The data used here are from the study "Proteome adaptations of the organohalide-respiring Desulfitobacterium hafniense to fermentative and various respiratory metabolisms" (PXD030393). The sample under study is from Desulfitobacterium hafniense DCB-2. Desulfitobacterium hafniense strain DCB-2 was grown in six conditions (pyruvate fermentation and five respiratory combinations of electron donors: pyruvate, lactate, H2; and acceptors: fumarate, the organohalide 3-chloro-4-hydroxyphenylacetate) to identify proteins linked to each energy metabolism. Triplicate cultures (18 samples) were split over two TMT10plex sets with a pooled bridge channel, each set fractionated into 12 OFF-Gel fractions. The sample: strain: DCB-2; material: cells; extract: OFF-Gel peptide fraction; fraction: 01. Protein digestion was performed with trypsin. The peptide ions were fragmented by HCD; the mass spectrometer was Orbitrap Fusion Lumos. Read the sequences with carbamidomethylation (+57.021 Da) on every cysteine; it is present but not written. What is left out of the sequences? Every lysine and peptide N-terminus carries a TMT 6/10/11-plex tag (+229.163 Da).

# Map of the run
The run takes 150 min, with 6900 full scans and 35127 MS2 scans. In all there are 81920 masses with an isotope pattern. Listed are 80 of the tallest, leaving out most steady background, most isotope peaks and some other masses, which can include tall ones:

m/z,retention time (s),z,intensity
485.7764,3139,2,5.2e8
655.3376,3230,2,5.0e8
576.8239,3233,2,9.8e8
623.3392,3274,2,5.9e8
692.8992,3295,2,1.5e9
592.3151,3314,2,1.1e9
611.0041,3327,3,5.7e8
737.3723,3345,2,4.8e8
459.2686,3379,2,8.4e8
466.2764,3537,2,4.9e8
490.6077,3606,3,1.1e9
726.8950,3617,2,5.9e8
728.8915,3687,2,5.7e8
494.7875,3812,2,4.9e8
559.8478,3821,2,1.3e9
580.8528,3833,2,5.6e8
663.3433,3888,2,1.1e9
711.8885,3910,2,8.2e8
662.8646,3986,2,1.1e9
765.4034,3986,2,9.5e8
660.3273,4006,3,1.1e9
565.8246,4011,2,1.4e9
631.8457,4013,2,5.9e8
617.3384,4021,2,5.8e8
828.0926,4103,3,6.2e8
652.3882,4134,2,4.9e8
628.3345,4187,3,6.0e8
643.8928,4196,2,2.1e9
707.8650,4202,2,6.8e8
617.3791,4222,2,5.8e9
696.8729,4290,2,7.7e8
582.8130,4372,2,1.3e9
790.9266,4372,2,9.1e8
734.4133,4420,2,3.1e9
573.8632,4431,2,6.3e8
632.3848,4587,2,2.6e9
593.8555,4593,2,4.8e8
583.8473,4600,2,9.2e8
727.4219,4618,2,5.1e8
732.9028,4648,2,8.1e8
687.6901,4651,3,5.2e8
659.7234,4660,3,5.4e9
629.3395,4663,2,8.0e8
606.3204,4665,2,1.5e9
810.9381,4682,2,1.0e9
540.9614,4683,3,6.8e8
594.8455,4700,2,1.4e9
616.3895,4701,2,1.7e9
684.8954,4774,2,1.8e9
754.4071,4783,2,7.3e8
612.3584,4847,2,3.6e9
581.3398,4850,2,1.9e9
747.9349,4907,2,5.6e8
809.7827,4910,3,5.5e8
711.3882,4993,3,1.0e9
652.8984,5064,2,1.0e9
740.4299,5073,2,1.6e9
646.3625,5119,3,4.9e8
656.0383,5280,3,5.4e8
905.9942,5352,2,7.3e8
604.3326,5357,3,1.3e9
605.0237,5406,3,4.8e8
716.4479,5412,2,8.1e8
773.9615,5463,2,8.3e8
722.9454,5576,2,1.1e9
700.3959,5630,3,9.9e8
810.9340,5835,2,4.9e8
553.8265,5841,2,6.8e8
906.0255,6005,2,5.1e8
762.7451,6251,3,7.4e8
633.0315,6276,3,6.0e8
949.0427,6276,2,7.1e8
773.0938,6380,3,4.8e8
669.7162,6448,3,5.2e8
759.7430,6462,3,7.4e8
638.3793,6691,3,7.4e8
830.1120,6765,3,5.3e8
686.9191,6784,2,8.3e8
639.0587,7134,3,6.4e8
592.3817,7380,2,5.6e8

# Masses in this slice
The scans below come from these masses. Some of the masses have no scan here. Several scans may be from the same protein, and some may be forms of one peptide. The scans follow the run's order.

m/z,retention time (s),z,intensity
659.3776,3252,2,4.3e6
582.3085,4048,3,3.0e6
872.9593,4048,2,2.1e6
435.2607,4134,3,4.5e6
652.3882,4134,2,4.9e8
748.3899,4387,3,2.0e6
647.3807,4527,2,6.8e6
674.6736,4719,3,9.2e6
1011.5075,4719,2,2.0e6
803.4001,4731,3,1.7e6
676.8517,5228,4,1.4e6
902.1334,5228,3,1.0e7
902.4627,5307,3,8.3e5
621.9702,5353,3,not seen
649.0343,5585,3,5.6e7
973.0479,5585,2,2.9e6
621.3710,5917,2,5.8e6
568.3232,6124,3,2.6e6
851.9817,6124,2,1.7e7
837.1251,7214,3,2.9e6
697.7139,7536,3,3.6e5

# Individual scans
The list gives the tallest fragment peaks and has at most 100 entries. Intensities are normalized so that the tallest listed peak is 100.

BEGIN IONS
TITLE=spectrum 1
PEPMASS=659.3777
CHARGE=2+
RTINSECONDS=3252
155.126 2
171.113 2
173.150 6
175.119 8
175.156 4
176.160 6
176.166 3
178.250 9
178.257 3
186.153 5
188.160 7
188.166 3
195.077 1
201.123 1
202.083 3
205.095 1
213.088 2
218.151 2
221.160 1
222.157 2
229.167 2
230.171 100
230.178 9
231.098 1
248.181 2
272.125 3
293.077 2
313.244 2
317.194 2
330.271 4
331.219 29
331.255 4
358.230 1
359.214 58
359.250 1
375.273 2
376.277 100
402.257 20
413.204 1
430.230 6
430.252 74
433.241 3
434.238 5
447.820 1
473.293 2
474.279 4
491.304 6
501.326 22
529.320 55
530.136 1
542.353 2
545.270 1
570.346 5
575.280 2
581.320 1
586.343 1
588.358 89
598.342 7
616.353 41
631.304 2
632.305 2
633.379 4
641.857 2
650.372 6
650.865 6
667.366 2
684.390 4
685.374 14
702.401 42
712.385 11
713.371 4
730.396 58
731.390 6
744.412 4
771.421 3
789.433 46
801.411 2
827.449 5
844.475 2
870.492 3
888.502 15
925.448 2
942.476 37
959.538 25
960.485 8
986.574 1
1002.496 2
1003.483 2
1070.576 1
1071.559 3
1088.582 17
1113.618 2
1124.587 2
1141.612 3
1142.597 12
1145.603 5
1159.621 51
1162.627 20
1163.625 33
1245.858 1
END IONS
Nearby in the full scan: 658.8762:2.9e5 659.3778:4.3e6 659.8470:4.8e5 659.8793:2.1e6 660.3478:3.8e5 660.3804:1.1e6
Fragment ions: 376.277 -> y1 | 491.304 -> y2 | 588.358 -> y3 | 702.401 -> y4 | 789.433 -> y5 | 888.502 -> y6 | 959.538 -> y7 | 359.214 -> b1 | 430.252 -> b2 | 529.320 -> b3 | 616.353 -> b4 | 730.396 -> b5 | 827.449 -> b6 | 942.476 -> b7 | 359.250 -> y1-NH3 | 473.293 -> y2-H2O | 474.279 -> y2-NH3 | 570.346 -> y3-H2O | 684.390 -> y4-H2O | 685.374 -> y4-NH3 | 771.421 -> y5-H2O | 870.492 -> y6-H2O | 598.342 -> b4-H2O | 712.385 -> b5-H2O | 713.371 -> b5-NH3 | 925.448 -> b7-NH3 | 331.219 -> a1 | 402.257 -> a2 | 501.326 -> a3 | 650.372 -> prec-H2O^2 | 650.865 -> prec-NH3^2 | 171.113 -> internal AV | 202.083 -> internal SN | 213.088 -> internal PD | 230.171 -> intact tag
What it could be:
1. Q(deam)AVSNPDK [99%]
From: Chaperone protein DnaK (dnaK, B8FUN4)

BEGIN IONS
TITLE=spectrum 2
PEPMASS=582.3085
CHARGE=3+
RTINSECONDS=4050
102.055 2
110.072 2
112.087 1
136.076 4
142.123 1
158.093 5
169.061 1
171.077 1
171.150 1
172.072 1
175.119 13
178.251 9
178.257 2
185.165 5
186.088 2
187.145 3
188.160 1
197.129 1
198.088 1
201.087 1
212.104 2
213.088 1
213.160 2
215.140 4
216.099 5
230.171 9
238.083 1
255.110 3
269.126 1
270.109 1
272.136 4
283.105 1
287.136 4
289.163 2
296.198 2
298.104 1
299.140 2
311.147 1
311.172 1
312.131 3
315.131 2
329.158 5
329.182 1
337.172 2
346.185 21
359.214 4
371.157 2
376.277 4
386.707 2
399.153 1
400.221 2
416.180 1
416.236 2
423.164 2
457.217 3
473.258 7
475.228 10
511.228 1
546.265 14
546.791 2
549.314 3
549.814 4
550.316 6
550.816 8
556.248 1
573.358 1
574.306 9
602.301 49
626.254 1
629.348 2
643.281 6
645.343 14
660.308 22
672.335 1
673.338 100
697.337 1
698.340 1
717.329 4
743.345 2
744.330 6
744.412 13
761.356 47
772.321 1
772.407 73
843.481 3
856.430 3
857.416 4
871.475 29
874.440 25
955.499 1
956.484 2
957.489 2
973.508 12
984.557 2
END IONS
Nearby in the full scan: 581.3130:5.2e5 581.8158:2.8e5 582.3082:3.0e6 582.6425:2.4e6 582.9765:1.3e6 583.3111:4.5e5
Fragment ions: 175.119 -> y1 | 289.163 -> y2 | 346.185 -> y3 | 475.228 -> y4 | 546.265 -> y5 | 660.308 -> y6 | 761.356 -> y7 | 874.440 -> y8 | 973.508 -> y9 | 359.214 -> b1 | 416.236 -> b2 | 473.258 -> b3 | 602.301 -> b4 | 673.338 -> b5 | 772.407 -> b6 | 871.475 -> b7 | 984.557 -> b8 | 158.093 -> y1-NH3 | 272.136 -> y2-NH3 | 329.158 -> y3-NH3 | 457.217 -> y4-H2O | 643.281 -> y6-NH3 | 743.345 -> y7-H2O | 744.330 -> y7-NH3 | 856.430 -> y8-H2O | 857.416 -> y8-NH3 | 955.499 -> y9-H2O | 956.484 -> y9-NH3 | 574.306 -> a4 | 645.343 -> a5 | 744.412 -> a6 | 843.481 -> a7 | 172.072 -> internal GN | 185.165 -> internal VI-CO | 186.088 -> internal NA | 187.145 -> internal IT-CO | 197.129 -> internal IT-H2O | 198.088 -> internal TN-H2O | 201.087 -> internal EA | 213.160 -> internal VI | 215.140 -> internal IT | 216.099 -> internal TN | 269.126 -> internal TNA-H2O | 287.136 -> internal TNA | 311.172 -> internal ITN-H2O | 315.131 -> internal NAE | 329.182 -> internal ITN | 400.221 -> internal ITNA | 416.180 -> internal TNAE | 102.055 -> imm(E) | 112.087 -> imm(R-NH3) | 230.171 -> intact tag | 957.489 -> y9-NH3 isotope
What it could be:
1. EGGEAVVITNAEGNR [99%]
From: Chaperone protein DnaK (dnaK, B8FUN4)

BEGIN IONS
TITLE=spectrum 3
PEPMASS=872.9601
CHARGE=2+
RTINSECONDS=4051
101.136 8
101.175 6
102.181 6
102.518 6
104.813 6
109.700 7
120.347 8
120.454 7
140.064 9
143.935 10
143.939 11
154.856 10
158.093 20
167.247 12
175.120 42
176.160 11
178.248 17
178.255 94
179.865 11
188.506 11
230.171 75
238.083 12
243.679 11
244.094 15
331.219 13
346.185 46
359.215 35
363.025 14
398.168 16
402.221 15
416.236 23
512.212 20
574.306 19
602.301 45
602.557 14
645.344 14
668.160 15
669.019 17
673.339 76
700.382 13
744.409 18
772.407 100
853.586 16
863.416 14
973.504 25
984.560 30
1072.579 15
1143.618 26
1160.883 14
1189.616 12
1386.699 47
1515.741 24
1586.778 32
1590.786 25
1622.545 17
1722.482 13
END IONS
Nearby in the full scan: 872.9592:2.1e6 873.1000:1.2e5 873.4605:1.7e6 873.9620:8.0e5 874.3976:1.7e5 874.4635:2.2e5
The same neutral mass as scan 2, in a different charge state and at about the same time. Shared peaks include scan 2's b2, b4, b5, b6, b8, y1, y3 and y9.
Fragment ions: 175.120 -> y1 | 346.185 -> y3 | 973.504 -> y9 | 1072.579 -> y10 | 1143.618 -> y11 | 1386.699 -> y14 | 359.215 -> b1 | 416.236 -> b2 | 602.301 -> b4 | 673.339 -> b5 | 772.407 -> b6 | 984.560 -> b8 | 158.093 -> y1-NH3 | 331.219 -> a1 | 574.306 -> a4 | 645.344 -> a5 | 744.409 -> a6 | 244.094 -> internal GGE | 230.171 -> intact tag
What it could be:
1. EGGEAVVITNAEGNR [99%]
From: Chaperone protein DnaK (dnaK, B8FUN4)

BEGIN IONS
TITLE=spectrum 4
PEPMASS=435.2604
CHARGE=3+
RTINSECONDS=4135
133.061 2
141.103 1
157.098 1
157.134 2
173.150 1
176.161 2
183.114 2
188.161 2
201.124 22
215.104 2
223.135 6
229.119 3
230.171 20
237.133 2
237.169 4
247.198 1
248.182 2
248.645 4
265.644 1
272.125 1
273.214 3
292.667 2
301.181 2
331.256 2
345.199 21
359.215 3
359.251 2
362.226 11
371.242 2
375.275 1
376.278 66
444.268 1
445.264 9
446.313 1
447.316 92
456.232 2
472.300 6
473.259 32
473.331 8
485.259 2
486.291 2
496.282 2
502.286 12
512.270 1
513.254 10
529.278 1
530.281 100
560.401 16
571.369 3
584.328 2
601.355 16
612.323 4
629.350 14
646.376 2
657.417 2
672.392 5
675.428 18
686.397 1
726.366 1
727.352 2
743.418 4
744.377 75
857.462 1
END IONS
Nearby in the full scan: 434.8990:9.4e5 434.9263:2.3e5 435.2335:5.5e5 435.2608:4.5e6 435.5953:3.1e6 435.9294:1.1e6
Fragment ions: 376.278 -> y1 | 447.316 -> y2 | 560.401 -> y3 | 675.428 -> y4 | 345.199 -> b1 | 473.259 -> b2 | 530.281 -> b3 | 629.350 -> b4 | 744.377 -> b5 | 857.462 -> b6 | 359.251 -> y1-NH3 | 657.417 -> y4-H2O | 456.232 -> b2-NH3 | 512.270 -> b3-H2O | 513.254 -> b3-NH3 | 612.323 -> b4-NH3 | 726.366 -> b5-H2O | 727.352 -> b5-NH3 | 445.264 -> a2 | 502.286 -> a3 | 601.355 -> a4 | 157.098 -> internal GV | 201.124 -> internal DL-CO | 215.104 -> internal VD | 229.119 -> internal DL | 272.125 -> internal GVD | 230.171 -> intact tag
What it could be:
1. DQGVDLAK [99%]
From: Chaperone protein DnaK (dnaK, B8FUN4)

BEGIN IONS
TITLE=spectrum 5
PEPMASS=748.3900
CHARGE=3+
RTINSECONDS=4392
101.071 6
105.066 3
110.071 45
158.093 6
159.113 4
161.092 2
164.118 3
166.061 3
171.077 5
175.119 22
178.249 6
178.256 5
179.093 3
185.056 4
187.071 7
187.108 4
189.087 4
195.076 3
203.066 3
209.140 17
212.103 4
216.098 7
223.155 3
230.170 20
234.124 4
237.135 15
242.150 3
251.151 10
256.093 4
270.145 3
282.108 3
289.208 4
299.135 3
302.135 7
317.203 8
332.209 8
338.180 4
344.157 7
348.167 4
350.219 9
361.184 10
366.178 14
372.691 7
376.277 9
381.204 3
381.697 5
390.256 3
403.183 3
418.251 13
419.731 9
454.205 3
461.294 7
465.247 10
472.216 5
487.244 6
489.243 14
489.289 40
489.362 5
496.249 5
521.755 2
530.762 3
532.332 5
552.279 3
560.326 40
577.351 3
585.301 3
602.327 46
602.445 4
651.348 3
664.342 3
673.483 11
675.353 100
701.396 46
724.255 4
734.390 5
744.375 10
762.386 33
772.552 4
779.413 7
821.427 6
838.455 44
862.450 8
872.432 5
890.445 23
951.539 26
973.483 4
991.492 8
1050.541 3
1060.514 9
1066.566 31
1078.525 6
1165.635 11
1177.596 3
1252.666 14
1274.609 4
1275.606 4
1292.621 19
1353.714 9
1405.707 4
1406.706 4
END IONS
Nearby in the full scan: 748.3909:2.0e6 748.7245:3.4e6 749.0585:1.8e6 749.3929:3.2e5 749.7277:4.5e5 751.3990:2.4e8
Fragment ions: 175.119 -> y1 | 361.184 -> y3 | 489.243 -> y4 | 602.327 -> y5 | 701.396 -> y6 | 838.455 -> y7 | 419.731 -> y7^2 | 951.539 -> y8 | 1066.566 -> y9 | 1165.635 -> y10 | 1252.666 -> y11 | 1353.714 -> y12 | 317.203 -> b1 | 418.251 -> b2 | 489.289 -> b3 | 560.326 -> b4 | 675.353 -> b5 | 762.386 -> b6 | 890.445 -> b7 | 991.492 -> b8 | 1078.525 -> b9 | 1177.596 -> b10 | 1292.621 -> b11 | 1405.707 -> b12 | 821.427 -> b14^2 | 158.093 -> y1-NH3 | 344.157 -> y3-NH3 | 472.216 -> y4-NH3 | 585.301 -> y5-NH3 | 744.375 -> b6-H2O | 872.432 -> b7-H2O | 973.483 -> b8-H2O | 1060.514 -> b9-H2O | 1274.609 -> b11-H2O | 289.208 -> a1 | 390.256 -> a2 | 461.294 -> a3 | 532.332 -> a4 | 734.390 -> a6 | 862.450 -> a7 | 159.113 -> internal SV-CO | 161.092 -> internal TS-CO | 171.077 -> internal TS-H2O | 185.056 -> internal DS-H2O | 187.071 -> internal AD | 187.108 -> internal SV | 189.087 -> internal TS | 203.066 -> internal DS | 209.140 -> internal HV-CO | 216.098 -> internal SQ | 223.155 -> internal IH-CO | 237.135 -> internal HV | 242.150 -> internal LQ | 251.151 -> internal IH | 302.135 -> internal SVD | 350.219 -> internal IHV | 366.178 -> internal DIH | 403.183 -> internal TSVD | 465.247 -> internal VDIH | 101.071 -> imm(Q) | 110.071 -> imm(H) | 230.170 -> intact tag | 1275.606 -> b11-H2O isotope | 1406.706 -> b12 isotope
What it could be:
1. STAADSQTSVDIHVLQGER [99%]
From: Chaperone protein DnaK (dnaK, B8FUN4)

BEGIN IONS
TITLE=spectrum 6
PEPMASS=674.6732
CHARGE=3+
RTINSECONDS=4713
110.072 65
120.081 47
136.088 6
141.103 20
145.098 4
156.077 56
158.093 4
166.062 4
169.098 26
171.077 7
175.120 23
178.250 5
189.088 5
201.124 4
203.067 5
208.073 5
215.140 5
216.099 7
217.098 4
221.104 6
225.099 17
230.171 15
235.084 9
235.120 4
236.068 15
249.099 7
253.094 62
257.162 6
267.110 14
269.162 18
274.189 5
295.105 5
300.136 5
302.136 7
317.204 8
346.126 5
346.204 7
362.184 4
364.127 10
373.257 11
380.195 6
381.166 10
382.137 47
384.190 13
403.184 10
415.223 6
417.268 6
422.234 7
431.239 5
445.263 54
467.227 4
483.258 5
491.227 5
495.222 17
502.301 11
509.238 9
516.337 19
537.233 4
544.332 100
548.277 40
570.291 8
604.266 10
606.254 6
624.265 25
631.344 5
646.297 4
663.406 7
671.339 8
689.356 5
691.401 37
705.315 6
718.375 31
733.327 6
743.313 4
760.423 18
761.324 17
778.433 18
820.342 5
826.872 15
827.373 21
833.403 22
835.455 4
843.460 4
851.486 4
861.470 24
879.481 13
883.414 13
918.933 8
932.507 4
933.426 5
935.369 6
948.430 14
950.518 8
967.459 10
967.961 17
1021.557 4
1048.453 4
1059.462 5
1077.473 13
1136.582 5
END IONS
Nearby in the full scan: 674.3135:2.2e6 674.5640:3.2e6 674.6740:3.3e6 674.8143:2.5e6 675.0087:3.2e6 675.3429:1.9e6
Fragment ions: 156.077 -> y1 | 269.162 -> y2 | 384.190 -> y3 | 483.258 -> y4 | 570.291 -> y5 | 671.339 -> y6 | 317.204 -> b1 | 445.263 -> b2 | 544.332 -> b3 | 691.401 -> b4 | 778.433 -> b5 | 879.481 -> b6 | 950.518 -> b7 | 1021.557 -> b8 | 1136.582 -> b9 | 760.423 -> b5-H2O | 861.470 -> b6-H2O | 932.507 -> b7-H2O | 417.268 -> a2 | 516.337 -> a3 | 663.406 -> a4 | 851.486 -> a6 | 302.136 -> internal SVD | 403.184 -> internal TSVD | 415.223 -> internal SVDI | 110.072 -> imm(H) | 120.081 -> imm(F) | 230.171 -> intact tag
What it could be:
1. SQVFSTAADSQTSVDIH [99%]
From: Chaperone protein DnaK (dnaK, B8FUN4)

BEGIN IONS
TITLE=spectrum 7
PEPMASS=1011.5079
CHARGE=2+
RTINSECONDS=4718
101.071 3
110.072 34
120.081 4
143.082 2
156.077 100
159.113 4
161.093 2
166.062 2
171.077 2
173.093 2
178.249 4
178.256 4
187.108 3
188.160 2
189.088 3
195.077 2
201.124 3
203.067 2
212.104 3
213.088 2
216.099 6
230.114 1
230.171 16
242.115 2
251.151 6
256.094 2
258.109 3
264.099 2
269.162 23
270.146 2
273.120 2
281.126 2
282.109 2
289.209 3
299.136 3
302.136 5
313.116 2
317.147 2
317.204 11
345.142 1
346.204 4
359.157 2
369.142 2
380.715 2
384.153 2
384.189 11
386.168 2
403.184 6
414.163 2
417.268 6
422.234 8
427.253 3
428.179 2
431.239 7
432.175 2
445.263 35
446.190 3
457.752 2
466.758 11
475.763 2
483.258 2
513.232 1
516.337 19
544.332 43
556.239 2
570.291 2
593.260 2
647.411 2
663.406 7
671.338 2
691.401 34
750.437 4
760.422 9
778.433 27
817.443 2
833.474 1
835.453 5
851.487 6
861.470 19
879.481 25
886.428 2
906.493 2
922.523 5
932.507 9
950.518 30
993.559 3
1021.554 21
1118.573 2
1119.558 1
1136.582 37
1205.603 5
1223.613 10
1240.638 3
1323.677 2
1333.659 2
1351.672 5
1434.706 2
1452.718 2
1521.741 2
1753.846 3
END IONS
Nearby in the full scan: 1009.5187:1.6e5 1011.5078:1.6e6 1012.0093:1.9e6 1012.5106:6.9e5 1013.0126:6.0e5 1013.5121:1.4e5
The same neutral mass as scan 6, in a different charge state and at about the same time. Shared peaks include scan 6's b8, b9, y1, y2, y3, y4, y5 and y6.
Fragment ions: 156.077 -> y1 | 269.162 -> y2 | 384.189 -> y3 | 483.258 -> y4 | 570.291 -> y5 | 671.338 -> y6 | 886.428 -> y8 | 317.204 -> b1 | 445.263 -> b2 | 544.332 -> b3 | 691.401 -> b4 | 778.433 -> b5 | 879.481 -> b6 | 950.518 -> b7 | 1021.554 -> b8 | 1136.582 -> b9 | 1223.613 -> b10 | 1351.672 -> b11 | 1452.718 -> b12 | 1753.846 -> b15 | 251.151 -> y2-H2O | 427.253 -> b2-H2O | 760.422 -> b5-H2O | 861.470 -> b6-H2O | 932.507 -> b7-H2O | 1118.573 -> b9-H2O | 1119.558 -> b9-NH3 | 1205.603 -> b10-H2O | 1333.659 -> b11-H2O | 1434.706 -> b12-H2O | 1521.741 -> b13-H2O | 289.209 -> a1 | 417.268 -> a2 | 516.337 -> a3 | 663.406 -> a4 | 750.437 -> a5 | 851.487 -> a6 | 922.523 -> a7 | 993.559 -> a8 | 1323.677 -> a11 | 143.082 -> internal AA | 159.113 -> internal SV-CO | 161.093 -> internal ST-CO | 171.077 -> internal ST-H2O | 173.093 -> internal TA | 187.108 -> internal SV | 189.088 -> internal ST | 203.067 -> internal DS | 212.104 -> internal QT-H2O | 216.099 -> internal SQ | 230.114 -> internal QT | 258.109 -> internal AAD | 299.136 -> internal SQT-H2O | 302.136 -> internal SVD | 317.147 -> internal SQT | 345.142 -> internal AADS | 359.157 -> internal TAAD | 403.184 -> internal TSVD | 432.175 -> internal DSQT | 101.071 -> imm(Q) | 110.072 -> imm(H) | 120.081 -> imm(F) | 230.171 -> intact tag
What it could be:
1. SQVFSTAADSQTSVDIH [99%]
From: Chaperone protein DnaK (dnaK, B8FUN4)

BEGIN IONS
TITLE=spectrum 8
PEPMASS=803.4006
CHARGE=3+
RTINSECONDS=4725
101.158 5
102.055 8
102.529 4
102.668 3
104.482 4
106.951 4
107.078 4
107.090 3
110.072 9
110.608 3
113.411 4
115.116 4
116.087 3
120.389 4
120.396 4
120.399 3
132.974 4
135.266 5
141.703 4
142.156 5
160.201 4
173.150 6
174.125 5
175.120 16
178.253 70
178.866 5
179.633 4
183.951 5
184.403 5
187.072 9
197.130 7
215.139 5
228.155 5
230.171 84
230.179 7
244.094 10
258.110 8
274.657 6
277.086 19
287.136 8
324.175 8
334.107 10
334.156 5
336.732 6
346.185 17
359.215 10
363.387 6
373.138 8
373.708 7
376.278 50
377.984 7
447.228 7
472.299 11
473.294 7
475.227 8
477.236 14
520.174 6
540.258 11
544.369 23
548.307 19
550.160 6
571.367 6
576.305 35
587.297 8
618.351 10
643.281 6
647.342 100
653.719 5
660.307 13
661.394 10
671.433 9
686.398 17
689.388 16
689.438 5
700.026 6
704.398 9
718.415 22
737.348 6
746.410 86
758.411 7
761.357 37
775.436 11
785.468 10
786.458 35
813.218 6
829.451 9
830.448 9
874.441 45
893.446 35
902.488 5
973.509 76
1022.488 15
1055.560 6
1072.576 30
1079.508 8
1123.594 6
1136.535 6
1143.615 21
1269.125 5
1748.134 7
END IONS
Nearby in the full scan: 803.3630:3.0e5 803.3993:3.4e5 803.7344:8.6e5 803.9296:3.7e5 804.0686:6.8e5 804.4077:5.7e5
Compared with scan 3, the neutral mass is about 663.27 Da heavier. Recurring here: scan 3's y1, y3, y9, y10 and y11. Moved by the same mass: scan 3's b1 to 1022.488 (b7 here), b2 to 1079.508 (b8 here).
Fragment ions: 175.120 -> y1 | 346.185 -> y3 | 475.227 -> y4 | 660.307 -> y6 | 761.357 -> y7 | 874.441 -> y8 | 973.509 -> y9 | 1072.576 -> y10 | 1143.615 -> y11 | 477.236 -> b2 | 576.305 -> b3 | 647.342 -> b4 | 746.410 -> b5 | 893.446 -> b6 | 1022.488 -> b7 | 1079.508 -> b8 | 1136.535 -> b9 | 643.281 -> y6-NH3 | 1055.560 -> y10-NH3 | 829.451 -> b6-CH4SO | 548.307 -> a3 | 718.415 -> a5 | 187.072 -> internal EG | 197.130 -> internal IT-H2O | 215.139 -> internal IT | 244.094 -> internal EGG | 258.110 -> internal GEA | 277.086 -> internal M(ox)E | 287.136 -> internal TNA | 334.107 -> internal M(ox)EG | 373.138 -> internal EGGE | 102.055 -> imm(E) | 230.171 -> intact tag | 830.448 -> b6-CH4SO isotope
What it could be:
1. SCVAVM(ox)EGGEAVVITNAEGNR [99%]
From: Chaperone protein DnaK (dnaK, B8FUN4)

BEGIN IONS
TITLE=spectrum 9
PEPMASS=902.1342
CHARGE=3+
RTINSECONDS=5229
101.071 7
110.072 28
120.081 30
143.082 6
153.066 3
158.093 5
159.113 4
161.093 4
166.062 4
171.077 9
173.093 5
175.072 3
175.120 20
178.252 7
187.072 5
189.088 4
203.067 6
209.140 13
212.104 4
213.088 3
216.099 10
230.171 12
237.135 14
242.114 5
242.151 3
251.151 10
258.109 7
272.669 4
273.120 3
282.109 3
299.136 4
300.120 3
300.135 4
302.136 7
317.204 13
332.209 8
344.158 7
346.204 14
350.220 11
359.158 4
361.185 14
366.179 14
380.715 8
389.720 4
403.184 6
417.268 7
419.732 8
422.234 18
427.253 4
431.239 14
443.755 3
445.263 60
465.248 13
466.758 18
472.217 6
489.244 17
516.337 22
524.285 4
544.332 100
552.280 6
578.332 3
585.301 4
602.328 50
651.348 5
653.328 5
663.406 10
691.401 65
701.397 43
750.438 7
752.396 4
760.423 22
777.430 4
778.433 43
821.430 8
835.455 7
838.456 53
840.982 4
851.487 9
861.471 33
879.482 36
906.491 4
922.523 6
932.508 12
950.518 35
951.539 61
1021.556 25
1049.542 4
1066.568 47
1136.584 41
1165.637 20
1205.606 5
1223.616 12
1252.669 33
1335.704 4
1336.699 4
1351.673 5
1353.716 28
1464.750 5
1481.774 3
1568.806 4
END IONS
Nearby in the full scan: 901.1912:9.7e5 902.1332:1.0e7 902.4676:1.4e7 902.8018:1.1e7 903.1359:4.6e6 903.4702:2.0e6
Relative to scan 5, this peptide measures about 461.23 Da heavier. Recurring here: that scan's y6, y7, y7^2, y8, y9, y10, y11 and y12. Moved by the same mass: scan 5's b2 to 879.482 (b6 here), b3 to 950.518 (b7 here), b4 to 1021.556 (b8 here), b5 to 1136.584 (b9 here), b6 to 1223.616 (b10 here).
Fragment ions: 175.120 -> y1 | 361.185 -> y3 | 489.244 -> y4 | 602.328 -> y5 | 701.397 -> y6 | 838.456 -> y7 | 419.732 -> y7^2 | 951.539 -> y8 | 1066.568 -> y9 | 1165.637 -> y10 | 1252.669 -> y11 | 1353.716 -> y12 | 1481.774 -> y13 | 1568.806 -> y14 | 317.204 -> b1 | 445.263 -> b2 | 544.332 -> b3 | 691.401 -> b4 | 778.433 -> b5 | 879.482 -> b6 | 950.518 -> b7 | 1021.556 -> b8 | 1136.584 -> b9 | 1223.616 -> b10 | 1351.673 -> b11 | 158.093 -> y1-NH3 | 344.158 -> y3-NH3 | 472.217 -> y4-NH3 | 585.301 -> y5-NH3 | 821.430 -> y7-NH3 | 1049.542 -> y9-NH3 | 1335.704 -> y12-H2O | 1336.699 -> y12-NH3 | 1464.750 -> y13-NH3 | 427.253 -> b2-H2O | 760.423 -> b5-H2O | 861.471 -> b6-H2O | 932.508 -> b7-H2O | 1205.606 -> b10-H2O | 417.268 -> a2 | 516.337 -> a3 | 663.406 -> a4 | 750.438 -> a5 | 851.487 -> a6 | 922.523 -> a7 | 143.082 -> internal AA | 161.093 -> internal ST-CO | 171.077 -> internal ST-H2O | 173.093 -> internal TA | 175.072 -> internal DS-CO | 187.072 -> internal AD | 189.088 -> internal ST | 203.067 -> internal DS | 209.140 -> internal HV-CO | 216.099 -> internal SQ | 237.135 -> internal HV | 242.151 -> internal LQ | 251.151 -> internal IH | 258.109 -> internal AAD | 302.136 -> internal SVD | 350.220 -> internal IHV | 359.158 -> internal TAAD | 366.179 -> internal DIH | 403.184 -> internal TSVD | 465.248 -> internal VDIH | 101.071 -> imm(Q) | 110.072 -> imm(H) | 120.081 -> imm(F) | 230.171 -> intact tag
What it could be:
1. SQVFSTAADSQTSVDIHVLQGER [99%]
From: Chaperone protein DnaK (dnaK, B8FUN4)

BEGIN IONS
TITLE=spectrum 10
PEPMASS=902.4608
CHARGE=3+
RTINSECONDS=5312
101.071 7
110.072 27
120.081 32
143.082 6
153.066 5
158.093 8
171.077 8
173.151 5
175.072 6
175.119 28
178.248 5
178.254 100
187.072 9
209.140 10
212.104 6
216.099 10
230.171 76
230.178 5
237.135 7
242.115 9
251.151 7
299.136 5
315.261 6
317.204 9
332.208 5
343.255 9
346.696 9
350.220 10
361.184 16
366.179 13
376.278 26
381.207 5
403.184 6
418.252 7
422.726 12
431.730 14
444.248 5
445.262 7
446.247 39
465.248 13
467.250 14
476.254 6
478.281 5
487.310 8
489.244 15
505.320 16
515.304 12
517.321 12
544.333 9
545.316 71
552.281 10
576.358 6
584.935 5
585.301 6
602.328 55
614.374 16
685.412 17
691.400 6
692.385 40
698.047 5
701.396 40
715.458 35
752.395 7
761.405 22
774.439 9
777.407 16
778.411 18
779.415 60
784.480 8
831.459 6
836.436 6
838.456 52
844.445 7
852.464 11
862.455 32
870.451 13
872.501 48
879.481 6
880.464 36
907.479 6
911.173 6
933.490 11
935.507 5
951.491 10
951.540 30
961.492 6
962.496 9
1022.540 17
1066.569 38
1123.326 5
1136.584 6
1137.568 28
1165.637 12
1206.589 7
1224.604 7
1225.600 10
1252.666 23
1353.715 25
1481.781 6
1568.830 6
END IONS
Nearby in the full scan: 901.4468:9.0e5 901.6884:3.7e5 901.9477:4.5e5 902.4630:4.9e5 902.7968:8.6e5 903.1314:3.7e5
Compared with scan 9, the neutral mass is about 0.98 Da heavier. Recurring here: that scan's y6, y7, y8, y9, y10, y11, y12 and y13. Moved by the same mass: scan 9's b2 to 446.247, b3 to 545.316, b4 to 692.385, b5 to 779.415, b6 to 880.464.
Fragment ions: 175.119 -> y1 | 361.184 -> y3 | 489.244 -> y4 | 602.328 -> y5 | 701.396 -> y6 | 838.456 -> y7 | 951.540 -> y8 | 1066.569 -> y9 | 1165.637 -> y10 | 1252.666 -> y11 | 1353.715 -> y12 | 1481.781 -> y13 | 317.204 -> b1 | 446.247 -> b2 | 545.316 -> b3 | 692.385 -> b4 | 779.415 -> b5 | 880.464 -> b6 | 1022.540 -> b8 | 1137.568 -> b9 | 1224.604 -> b10 | 158.093 -> y1-NH3 | 585.301 -> y5-NH3 | 761.405 -> b5-H2O | 862.455 -> b6-H2O | 933.490 -> b7-H2O | 1206.589 -> b10-H2O | 418.252 -> a2 | 517.321 -> a3 | 852.464 -> a6 | 143.082 -> internal AA | 187.072 -> internal AD | 209.140 -> internal HV-CO | 216.099 -> internal SQ | 237.135 -> internal HV | 251.151 -> internal IH | 350.220 -> internal IHV | 366.179 -> internal DIH | 403.184 -> internal TSVD | 465.248 -> internal VDIH | 478.281 -> internal HVLQ | 101.071 -> imm(Q) | 110.072 -> imm(H) | 120.081 -> imm(F) | 230.171 -> intact tag | 1225.600 -> b10 isotope
What it could be:
1. SQ(deam)VFSTAADSQTSVDIHVLQGER [99%]
From: Chaperone protein DnaK (dnaK, B8FUN4)

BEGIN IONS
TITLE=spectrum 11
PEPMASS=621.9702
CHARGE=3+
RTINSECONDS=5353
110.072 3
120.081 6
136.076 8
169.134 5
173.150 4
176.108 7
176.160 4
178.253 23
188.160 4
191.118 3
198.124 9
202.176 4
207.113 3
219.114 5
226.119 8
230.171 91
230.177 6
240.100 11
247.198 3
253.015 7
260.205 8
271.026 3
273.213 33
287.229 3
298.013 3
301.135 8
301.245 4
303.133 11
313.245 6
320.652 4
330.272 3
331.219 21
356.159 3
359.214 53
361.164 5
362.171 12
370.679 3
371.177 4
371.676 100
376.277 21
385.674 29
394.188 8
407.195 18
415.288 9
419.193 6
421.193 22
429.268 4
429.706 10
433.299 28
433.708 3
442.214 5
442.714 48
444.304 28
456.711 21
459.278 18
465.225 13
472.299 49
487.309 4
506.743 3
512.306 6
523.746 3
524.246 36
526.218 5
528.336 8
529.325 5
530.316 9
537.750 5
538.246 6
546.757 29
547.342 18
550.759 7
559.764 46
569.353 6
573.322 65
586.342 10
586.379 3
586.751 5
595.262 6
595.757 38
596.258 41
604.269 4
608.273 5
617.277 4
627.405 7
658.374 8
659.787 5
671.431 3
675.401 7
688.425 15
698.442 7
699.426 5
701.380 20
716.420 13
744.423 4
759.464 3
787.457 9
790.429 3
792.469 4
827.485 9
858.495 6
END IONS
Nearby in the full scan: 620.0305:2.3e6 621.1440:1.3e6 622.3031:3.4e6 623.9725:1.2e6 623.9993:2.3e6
Fragment ions: nothing assigned
What it could be: unidentified

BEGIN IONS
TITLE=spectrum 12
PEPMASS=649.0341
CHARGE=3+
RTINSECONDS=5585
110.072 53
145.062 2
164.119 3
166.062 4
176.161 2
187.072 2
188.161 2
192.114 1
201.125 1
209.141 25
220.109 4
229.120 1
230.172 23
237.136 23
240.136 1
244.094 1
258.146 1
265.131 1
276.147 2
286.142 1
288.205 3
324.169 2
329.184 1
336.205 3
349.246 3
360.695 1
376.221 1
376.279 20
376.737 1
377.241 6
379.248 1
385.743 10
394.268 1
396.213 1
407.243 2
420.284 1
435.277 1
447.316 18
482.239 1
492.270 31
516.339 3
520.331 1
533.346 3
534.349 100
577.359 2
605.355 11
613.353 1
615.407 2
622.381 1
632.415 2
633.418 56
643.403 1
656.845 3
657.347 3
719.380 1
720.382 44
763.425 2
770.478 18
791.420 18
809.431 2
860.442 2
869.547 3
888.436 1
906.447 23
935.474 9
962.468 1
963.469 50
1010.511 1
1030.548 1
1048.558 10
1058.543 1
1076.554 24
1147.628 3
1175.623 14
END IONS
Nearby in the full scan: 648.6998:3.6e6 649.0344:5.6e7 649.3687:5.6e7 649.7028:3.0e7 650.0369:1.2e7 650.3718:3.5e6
Fragment ions: 376.279 -> y1 | 447.316 -> y2 | 534.349 -> y3 | 633.418 -> y4 | 770.478 -> y5 | 385.743 -> y5^2 | 869.547 -> y6 | 435.277 -> y6^2 | 520.331 -> y8^2 | 377.241 -> b1 | 492.270 -> b2 | 605.355 -> b3 | 720.382 -> b4 | 791.420 -> b5 | 906.447 -> b6 | 963.469 -> b7 | 1076.554 -> b8 | 1175.623 -> b9 | 656.845 -> b10^2 | 516.339 -> y3-H2O | 615.407 -> y4-H2O | 376.737 -> y5-H2O^2 | 888.436 -> b6-H2O | 1058.543 -> b8-H2O | 349.246 -> a1 | 577.359 -> a3 | 763.425 -> a5 | 935.474 -> a7 | 1048.558 -> a8 | 1147.628 -> a9 | 187.072 -> internal DA | 201.125 -> internal DI-CO | 209.141 -> internal VH-CO | 229.120 -> internal DI | 237.136 -> internal VH | 240.136 -> internal VSA-H2O | 244.094 -> internal AN(deam)G | 258.146 -> internal VSA | 286.142 -> internal N(deam)GI | 324.169 -> internal HVS | 336.205 -> internal VHV | 407.243 -> internal GIVH | 110.072 -> imm(H) | 230.172 -> intact tag | 657.347 -> b10^2 isotope
What it could be:
1. FDIDAN(deam)GIVHVSAK [99%]
From: Chaperone protein DnaK (dnaK, B8FUN4)

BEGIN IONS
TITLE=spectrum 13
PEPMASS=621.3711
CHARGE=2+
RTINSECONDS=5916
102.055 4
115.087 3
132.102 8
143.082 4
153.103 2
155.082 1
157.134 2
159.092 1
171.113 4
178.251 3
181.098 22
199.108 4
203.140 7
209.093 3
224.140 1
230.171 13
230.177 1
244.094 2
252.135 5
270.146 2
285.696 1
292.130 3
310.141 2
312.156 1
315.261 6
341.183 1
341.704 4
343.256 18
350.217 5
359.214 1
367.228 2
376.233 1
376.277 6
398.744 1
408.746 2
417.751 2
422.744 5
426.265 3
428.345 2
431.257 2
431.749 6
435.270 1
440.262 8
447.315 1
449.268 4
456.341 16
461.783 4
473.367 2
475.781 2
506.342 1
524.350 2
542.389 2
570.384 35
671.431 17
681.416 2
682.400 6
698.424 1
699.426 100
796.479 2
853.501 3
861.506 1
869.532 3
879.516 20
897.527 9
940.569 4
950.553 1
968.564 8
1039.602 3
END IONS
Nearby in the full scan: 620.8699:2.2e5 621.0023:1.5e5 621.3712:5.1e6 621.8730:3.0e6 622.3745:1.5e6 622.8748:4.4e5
Fragment ions: 132.102 -> y1 | 203.140 -> y2 | 343.256 -> b1 | 456.341 -> b2 | 570.384 -> b3 | 699.426 -> b4 | 796.479 -> b5 | 897.527 -> b6 | 968.564 -> b7 | 1039.602 -> b8 | 681.416 -> b4-H2O | 682.400 -> b4-NH3 | 879.516 -> b6-H2O | 950.553 -> b7-H2O | 315.261 -> a1 | 428.345 -> a2 | 542.389 -> a3 | 671.431 -> a4 | 869.532 -> a6 | 940.569 -> a7 | 115.087 -> internal AA-CO | 143.082 -> internal AA | 171.113 -> internal PT-CO | 181.098 -> internal PT-H2O | 199.108 -> internal PT | 244.094 -> internal NE | 252.135 -> internal PTA-H2O | 270.146 -> internal PTA | 341.183 -> internal PTAA | 102.055 -> imm(E) | 230.171 -> intact tag
What it could be:
1. IINEPTAAAL [99%]
From: Chaperone protein DnaK (dnaK, B8FUN4)

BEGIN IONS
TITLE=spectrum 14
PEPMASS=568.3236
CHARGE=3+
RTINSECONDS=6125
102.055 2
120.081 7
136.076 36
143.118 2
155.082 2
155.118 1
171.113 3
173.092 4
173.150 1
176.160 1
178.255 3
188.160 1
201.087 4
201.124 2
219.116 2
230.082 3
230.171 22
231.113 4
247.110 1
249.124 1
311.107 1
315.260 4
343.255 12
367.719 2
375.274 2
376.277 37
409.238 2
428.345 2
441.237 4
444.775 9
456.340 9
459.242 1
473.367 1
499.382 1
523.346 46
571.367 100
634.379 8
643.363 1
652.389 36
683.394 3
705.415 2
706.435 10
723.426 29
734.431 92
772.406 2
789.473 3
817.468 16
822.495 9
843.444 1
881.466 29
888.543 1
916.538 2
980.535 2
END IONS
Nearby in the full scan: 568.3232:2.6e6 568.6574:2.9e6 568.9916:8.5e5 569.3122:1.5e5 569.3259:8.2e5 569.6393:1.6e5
Fragment ions: 376.277 -> y1 | 523.346 -> y2 | 652.389 -> y3 | 723.426 -> y4 | 822.495 -> y5 | 343.255 -> b1 | 456.340 -> b2 | 571.367 -> b3 | 734.431 -> b4 | 881.466 -> b5 | 980.535 -> b6 | 634.379 -> y3-H2O | 705.415 -> y4-H2O | 817.468 -> b5-CH4SO | 916.538 -> b6-CH4SO | 315.260 -> a1 | 428.345 -> a2 | 706.435 -> a4 | 143.118 -> internal VA-CO | 171.113 -> internal VA | 173.092 -> internal AE-CO | 201.087 -> internal AE | 219.116 -> internal M(ox)V-CO | 247.110 -> internal M(ox)V | 311.107 -> internal YM(ox) | 102.055 -> imm(E) | 120.081 -> imm(F) | 136.076 -> imm(Y) | 230.171 -> intact tag
What it could be:
1. LIDYM(ox)VAEFK [99%]
From: Chaperone protein DnaK (dnaK, B8FUN4)

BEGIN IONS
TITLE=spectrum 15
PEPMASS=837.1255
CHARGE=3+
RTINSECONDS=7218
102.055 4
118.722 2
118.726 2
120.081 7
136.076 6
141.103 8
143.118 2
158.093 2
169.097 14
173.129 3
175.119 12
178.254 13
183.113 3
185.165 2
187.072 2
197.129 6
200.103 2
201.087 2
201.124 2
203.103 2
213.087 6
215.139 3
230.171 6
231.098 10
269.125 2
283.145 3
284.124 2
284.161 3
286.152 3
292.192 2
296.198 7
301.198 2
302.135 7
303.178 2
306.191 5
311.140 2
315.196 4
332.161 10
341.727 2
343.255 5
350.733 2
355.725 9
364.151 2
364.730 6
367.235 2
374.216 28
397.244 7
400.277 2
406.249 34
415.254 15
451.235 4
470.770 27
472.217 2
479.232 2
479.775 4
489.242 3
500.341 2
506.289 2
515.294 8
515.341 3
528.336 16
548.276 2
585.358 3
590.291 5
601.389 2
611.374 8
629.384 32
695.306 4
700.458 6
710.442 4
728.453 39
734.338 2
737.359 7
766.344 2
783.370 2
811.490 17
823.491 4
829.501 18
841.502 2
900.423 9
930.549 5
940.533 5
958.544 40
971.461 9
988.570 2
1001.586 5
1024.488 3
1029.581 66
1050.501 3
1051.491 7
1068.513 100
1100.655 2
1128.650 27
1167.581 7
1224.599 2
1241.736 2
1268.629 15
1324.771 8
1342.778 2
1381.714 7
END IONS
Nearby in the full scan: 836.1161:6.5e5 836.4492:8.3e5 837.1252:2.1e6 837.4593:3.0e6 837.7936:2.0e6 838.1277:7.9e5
Fragment ions: 175.119 -> y1 | 303.178 -> y2 | 374.216 -> y3 | 489.242 -> y4 | 590.291 -> y5 | 737.359 -> y6 | 900.423 -> y7 | 971.461 -> y8 | 1068.513 -> y9 | 1167.581 -> y10 | 1268.629 -> y11 | 1381.714 -> y12 | 343.255 -> b1 | 400.277 -> b2 | 528.336 -> b3 | 629.384 -> b4 | 728.453 -> b5 | 829.501 -> b6 | 958.544 -> b7 | 1029.581 -> b8 | 1128.650 -> b9 | 1241.736 -> b10 | 1342.778 -> b11 | 158.093 -> y1-NH3 | 286.152 -> y2-NH3 | 472.217 -> y4-NH3 | 1050.501 -> y9-H2O | 1051.491 -> y9-NH3 | 611.374 -> b4-H2O | 710.442 -> b5-H2O | 811.490 -> b6-H2O | 940.533 -> b7-H2O | 1324.771 -> b11-H2O | 500.341 -> a3 | 601.389 -> a4 | 700.458 -> a5 | 930.549 -> a7 | 1001.586 -> a8 | 1100.655 -> a9 | 141.103 -> internal PA-CO | 169.097 -> internal PA | 173.129 -> internal TV-CO | 183.113 -> internal TV-H2O | 187.072 -> internal DA | 197.129 -> internal VP | 200.103 -> internal AQ | 201.087 -> internal EA | 201.124 -> internal TV | 203.103 -> internal TE-CO | 213.087 -> internal TE-H2O | 215.139 -> internal IT | 231.098 -> internal TE | 283.145 -> internal YF-CO | 284.124 -> internal TEA-H2O | 302.135 -> internal TEA | 311.140 -> internal YF | 332.161 -> internal PAY | 364.151 -> internal FTD | 479.232 -> internal PAYF | 695.306 -> internal PAYFTD | 102.055 -> imm(E) | 120.081 -> imm(F) | 136.076 -> imm(Y) | 230.171 -> intact tag
What it could be:
1. LGQTVTEAVITVPAYFTDAQR [99%]
From: Chaperone protein DnaK (dnaK, B8FUN4)

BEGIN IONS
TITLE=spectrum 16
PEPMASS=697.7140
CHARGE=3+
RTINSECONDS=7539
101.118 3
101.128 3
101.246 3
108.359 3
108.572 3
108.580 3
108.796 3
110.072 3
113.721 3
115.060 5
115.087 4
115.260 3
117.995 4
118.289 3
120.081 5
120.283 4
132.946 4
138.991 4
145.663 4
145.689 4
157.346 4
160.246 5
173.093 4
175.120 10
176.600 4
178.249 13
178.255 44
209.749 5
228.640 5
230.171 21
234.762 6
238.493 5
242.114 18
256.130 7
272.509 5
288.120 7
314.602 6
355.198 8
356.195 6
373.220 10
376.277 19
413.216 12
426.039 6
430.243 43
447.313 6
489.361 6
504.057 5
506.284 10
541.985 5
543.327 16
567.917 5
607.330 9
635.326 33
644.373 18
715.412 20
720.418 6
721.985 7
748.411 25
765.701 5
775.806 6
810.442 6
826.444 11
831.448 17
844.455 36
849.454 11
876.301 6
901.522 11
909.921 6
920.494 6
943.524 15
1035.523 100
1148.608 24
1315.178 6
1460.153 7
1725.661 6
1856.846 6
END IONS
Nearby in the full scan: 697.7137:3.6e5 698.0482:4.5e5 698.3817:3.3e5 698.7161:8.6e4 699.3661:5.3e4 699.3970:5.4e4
Fragment ions: 175.120 -> y1 | 373.220 -> y3 | 430.243 -> y4 | 543.327 -> y5 | 644.373 -> y6 | 715.412 -> y7 | 844.455 -> y8 | 943.524 -> y9 | 506.284 -> b2 | 635.326 -> b3 | 748.411 -> b4 | 849.454 -> b5 | 920.494 -> b6 | 1035.523 -> b7 | 1148.608 -> b8 | 356.195 -> y3-NH3 | 413.216 -> y4-NH3 | 826.444 -> y8-H2O | 831.448 -> b5-H2O | 607.330 -> a3 | 720.418 -> a4 | 173.093 -> internal TA | 256.130 -> internal GPT | 288.120 -> internal TAD | 120.081 -> imm(F) | 230.171 -> intact tag
What it could be:
1. FEELTADLVEATLGPTR [99%]
From: Chaperone protein DnaK (dnaK, B8FUN4)

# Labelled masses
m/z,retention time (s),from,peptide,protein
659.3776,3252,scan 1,Q(deam)AVSNPDK,dnaK
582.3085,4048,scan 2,EGGEAVVITNAEGNR,dnaK
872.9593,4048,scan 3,EGGEAVVITNAEGNR,dnaK
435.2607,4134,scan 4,DQGVDLAK,dnaK
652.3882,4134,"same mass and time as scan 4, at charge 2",DQGVDLAK,dnaK
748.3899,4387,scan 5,STAADSQTSVDIHVLQGER,dnaK
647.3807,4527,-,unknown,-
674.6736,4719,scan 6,SQVFSTAADSQTSVDIH,dnaK
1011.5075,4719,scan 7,SQVFSTAADSQTSVDIH,dnaK
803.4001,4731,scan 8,SCVAVM(ox)EGGEAVVITNAEGNR,dnaK
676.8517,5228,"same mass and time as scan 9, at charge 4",SQVFSTAADSQTSVDIHVLQGER,dnaK
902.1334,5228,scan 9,SQVFSTAADSQTSVDIHVLQGER,dnaK
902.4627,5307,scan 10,SQ(deam)VFSTAADSQTSVDIHVLQGER,dnaK
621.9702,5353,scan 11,unknown,-
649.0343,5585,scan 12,FDIDAN(deam)GIVHVSAK,dnaK
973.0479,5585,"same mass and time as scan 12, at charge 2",FDIDAN(deam)GIVHVSAK,dnaK
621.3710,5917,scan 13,IINEPTAAAL,dnaK
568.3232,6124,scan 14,LIDYM(ox)VAEFK,dnaK
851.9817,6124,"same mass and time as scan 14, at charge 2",LIDYM(ox)VAEFK,dnaK
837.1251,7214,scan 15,LGQTVTEAVITVPAYFTDAQR,dnaK
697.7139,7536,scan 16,FEELTADLVEATLGPTR,dnaK

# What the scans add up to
- Scans 1, 2, 3, 4, 5, 6, 7, 8, 9, 10, 12, 13, 14, 15 and 16: 12 peptides of Chaperone protein DnaK (dnaK, B8FUN4). These scans cover residues 14-34, 57-64, 107-127, 144-153, 207-216, 218-225, 276-292, 394-416 and 447-460 of its 614 residues.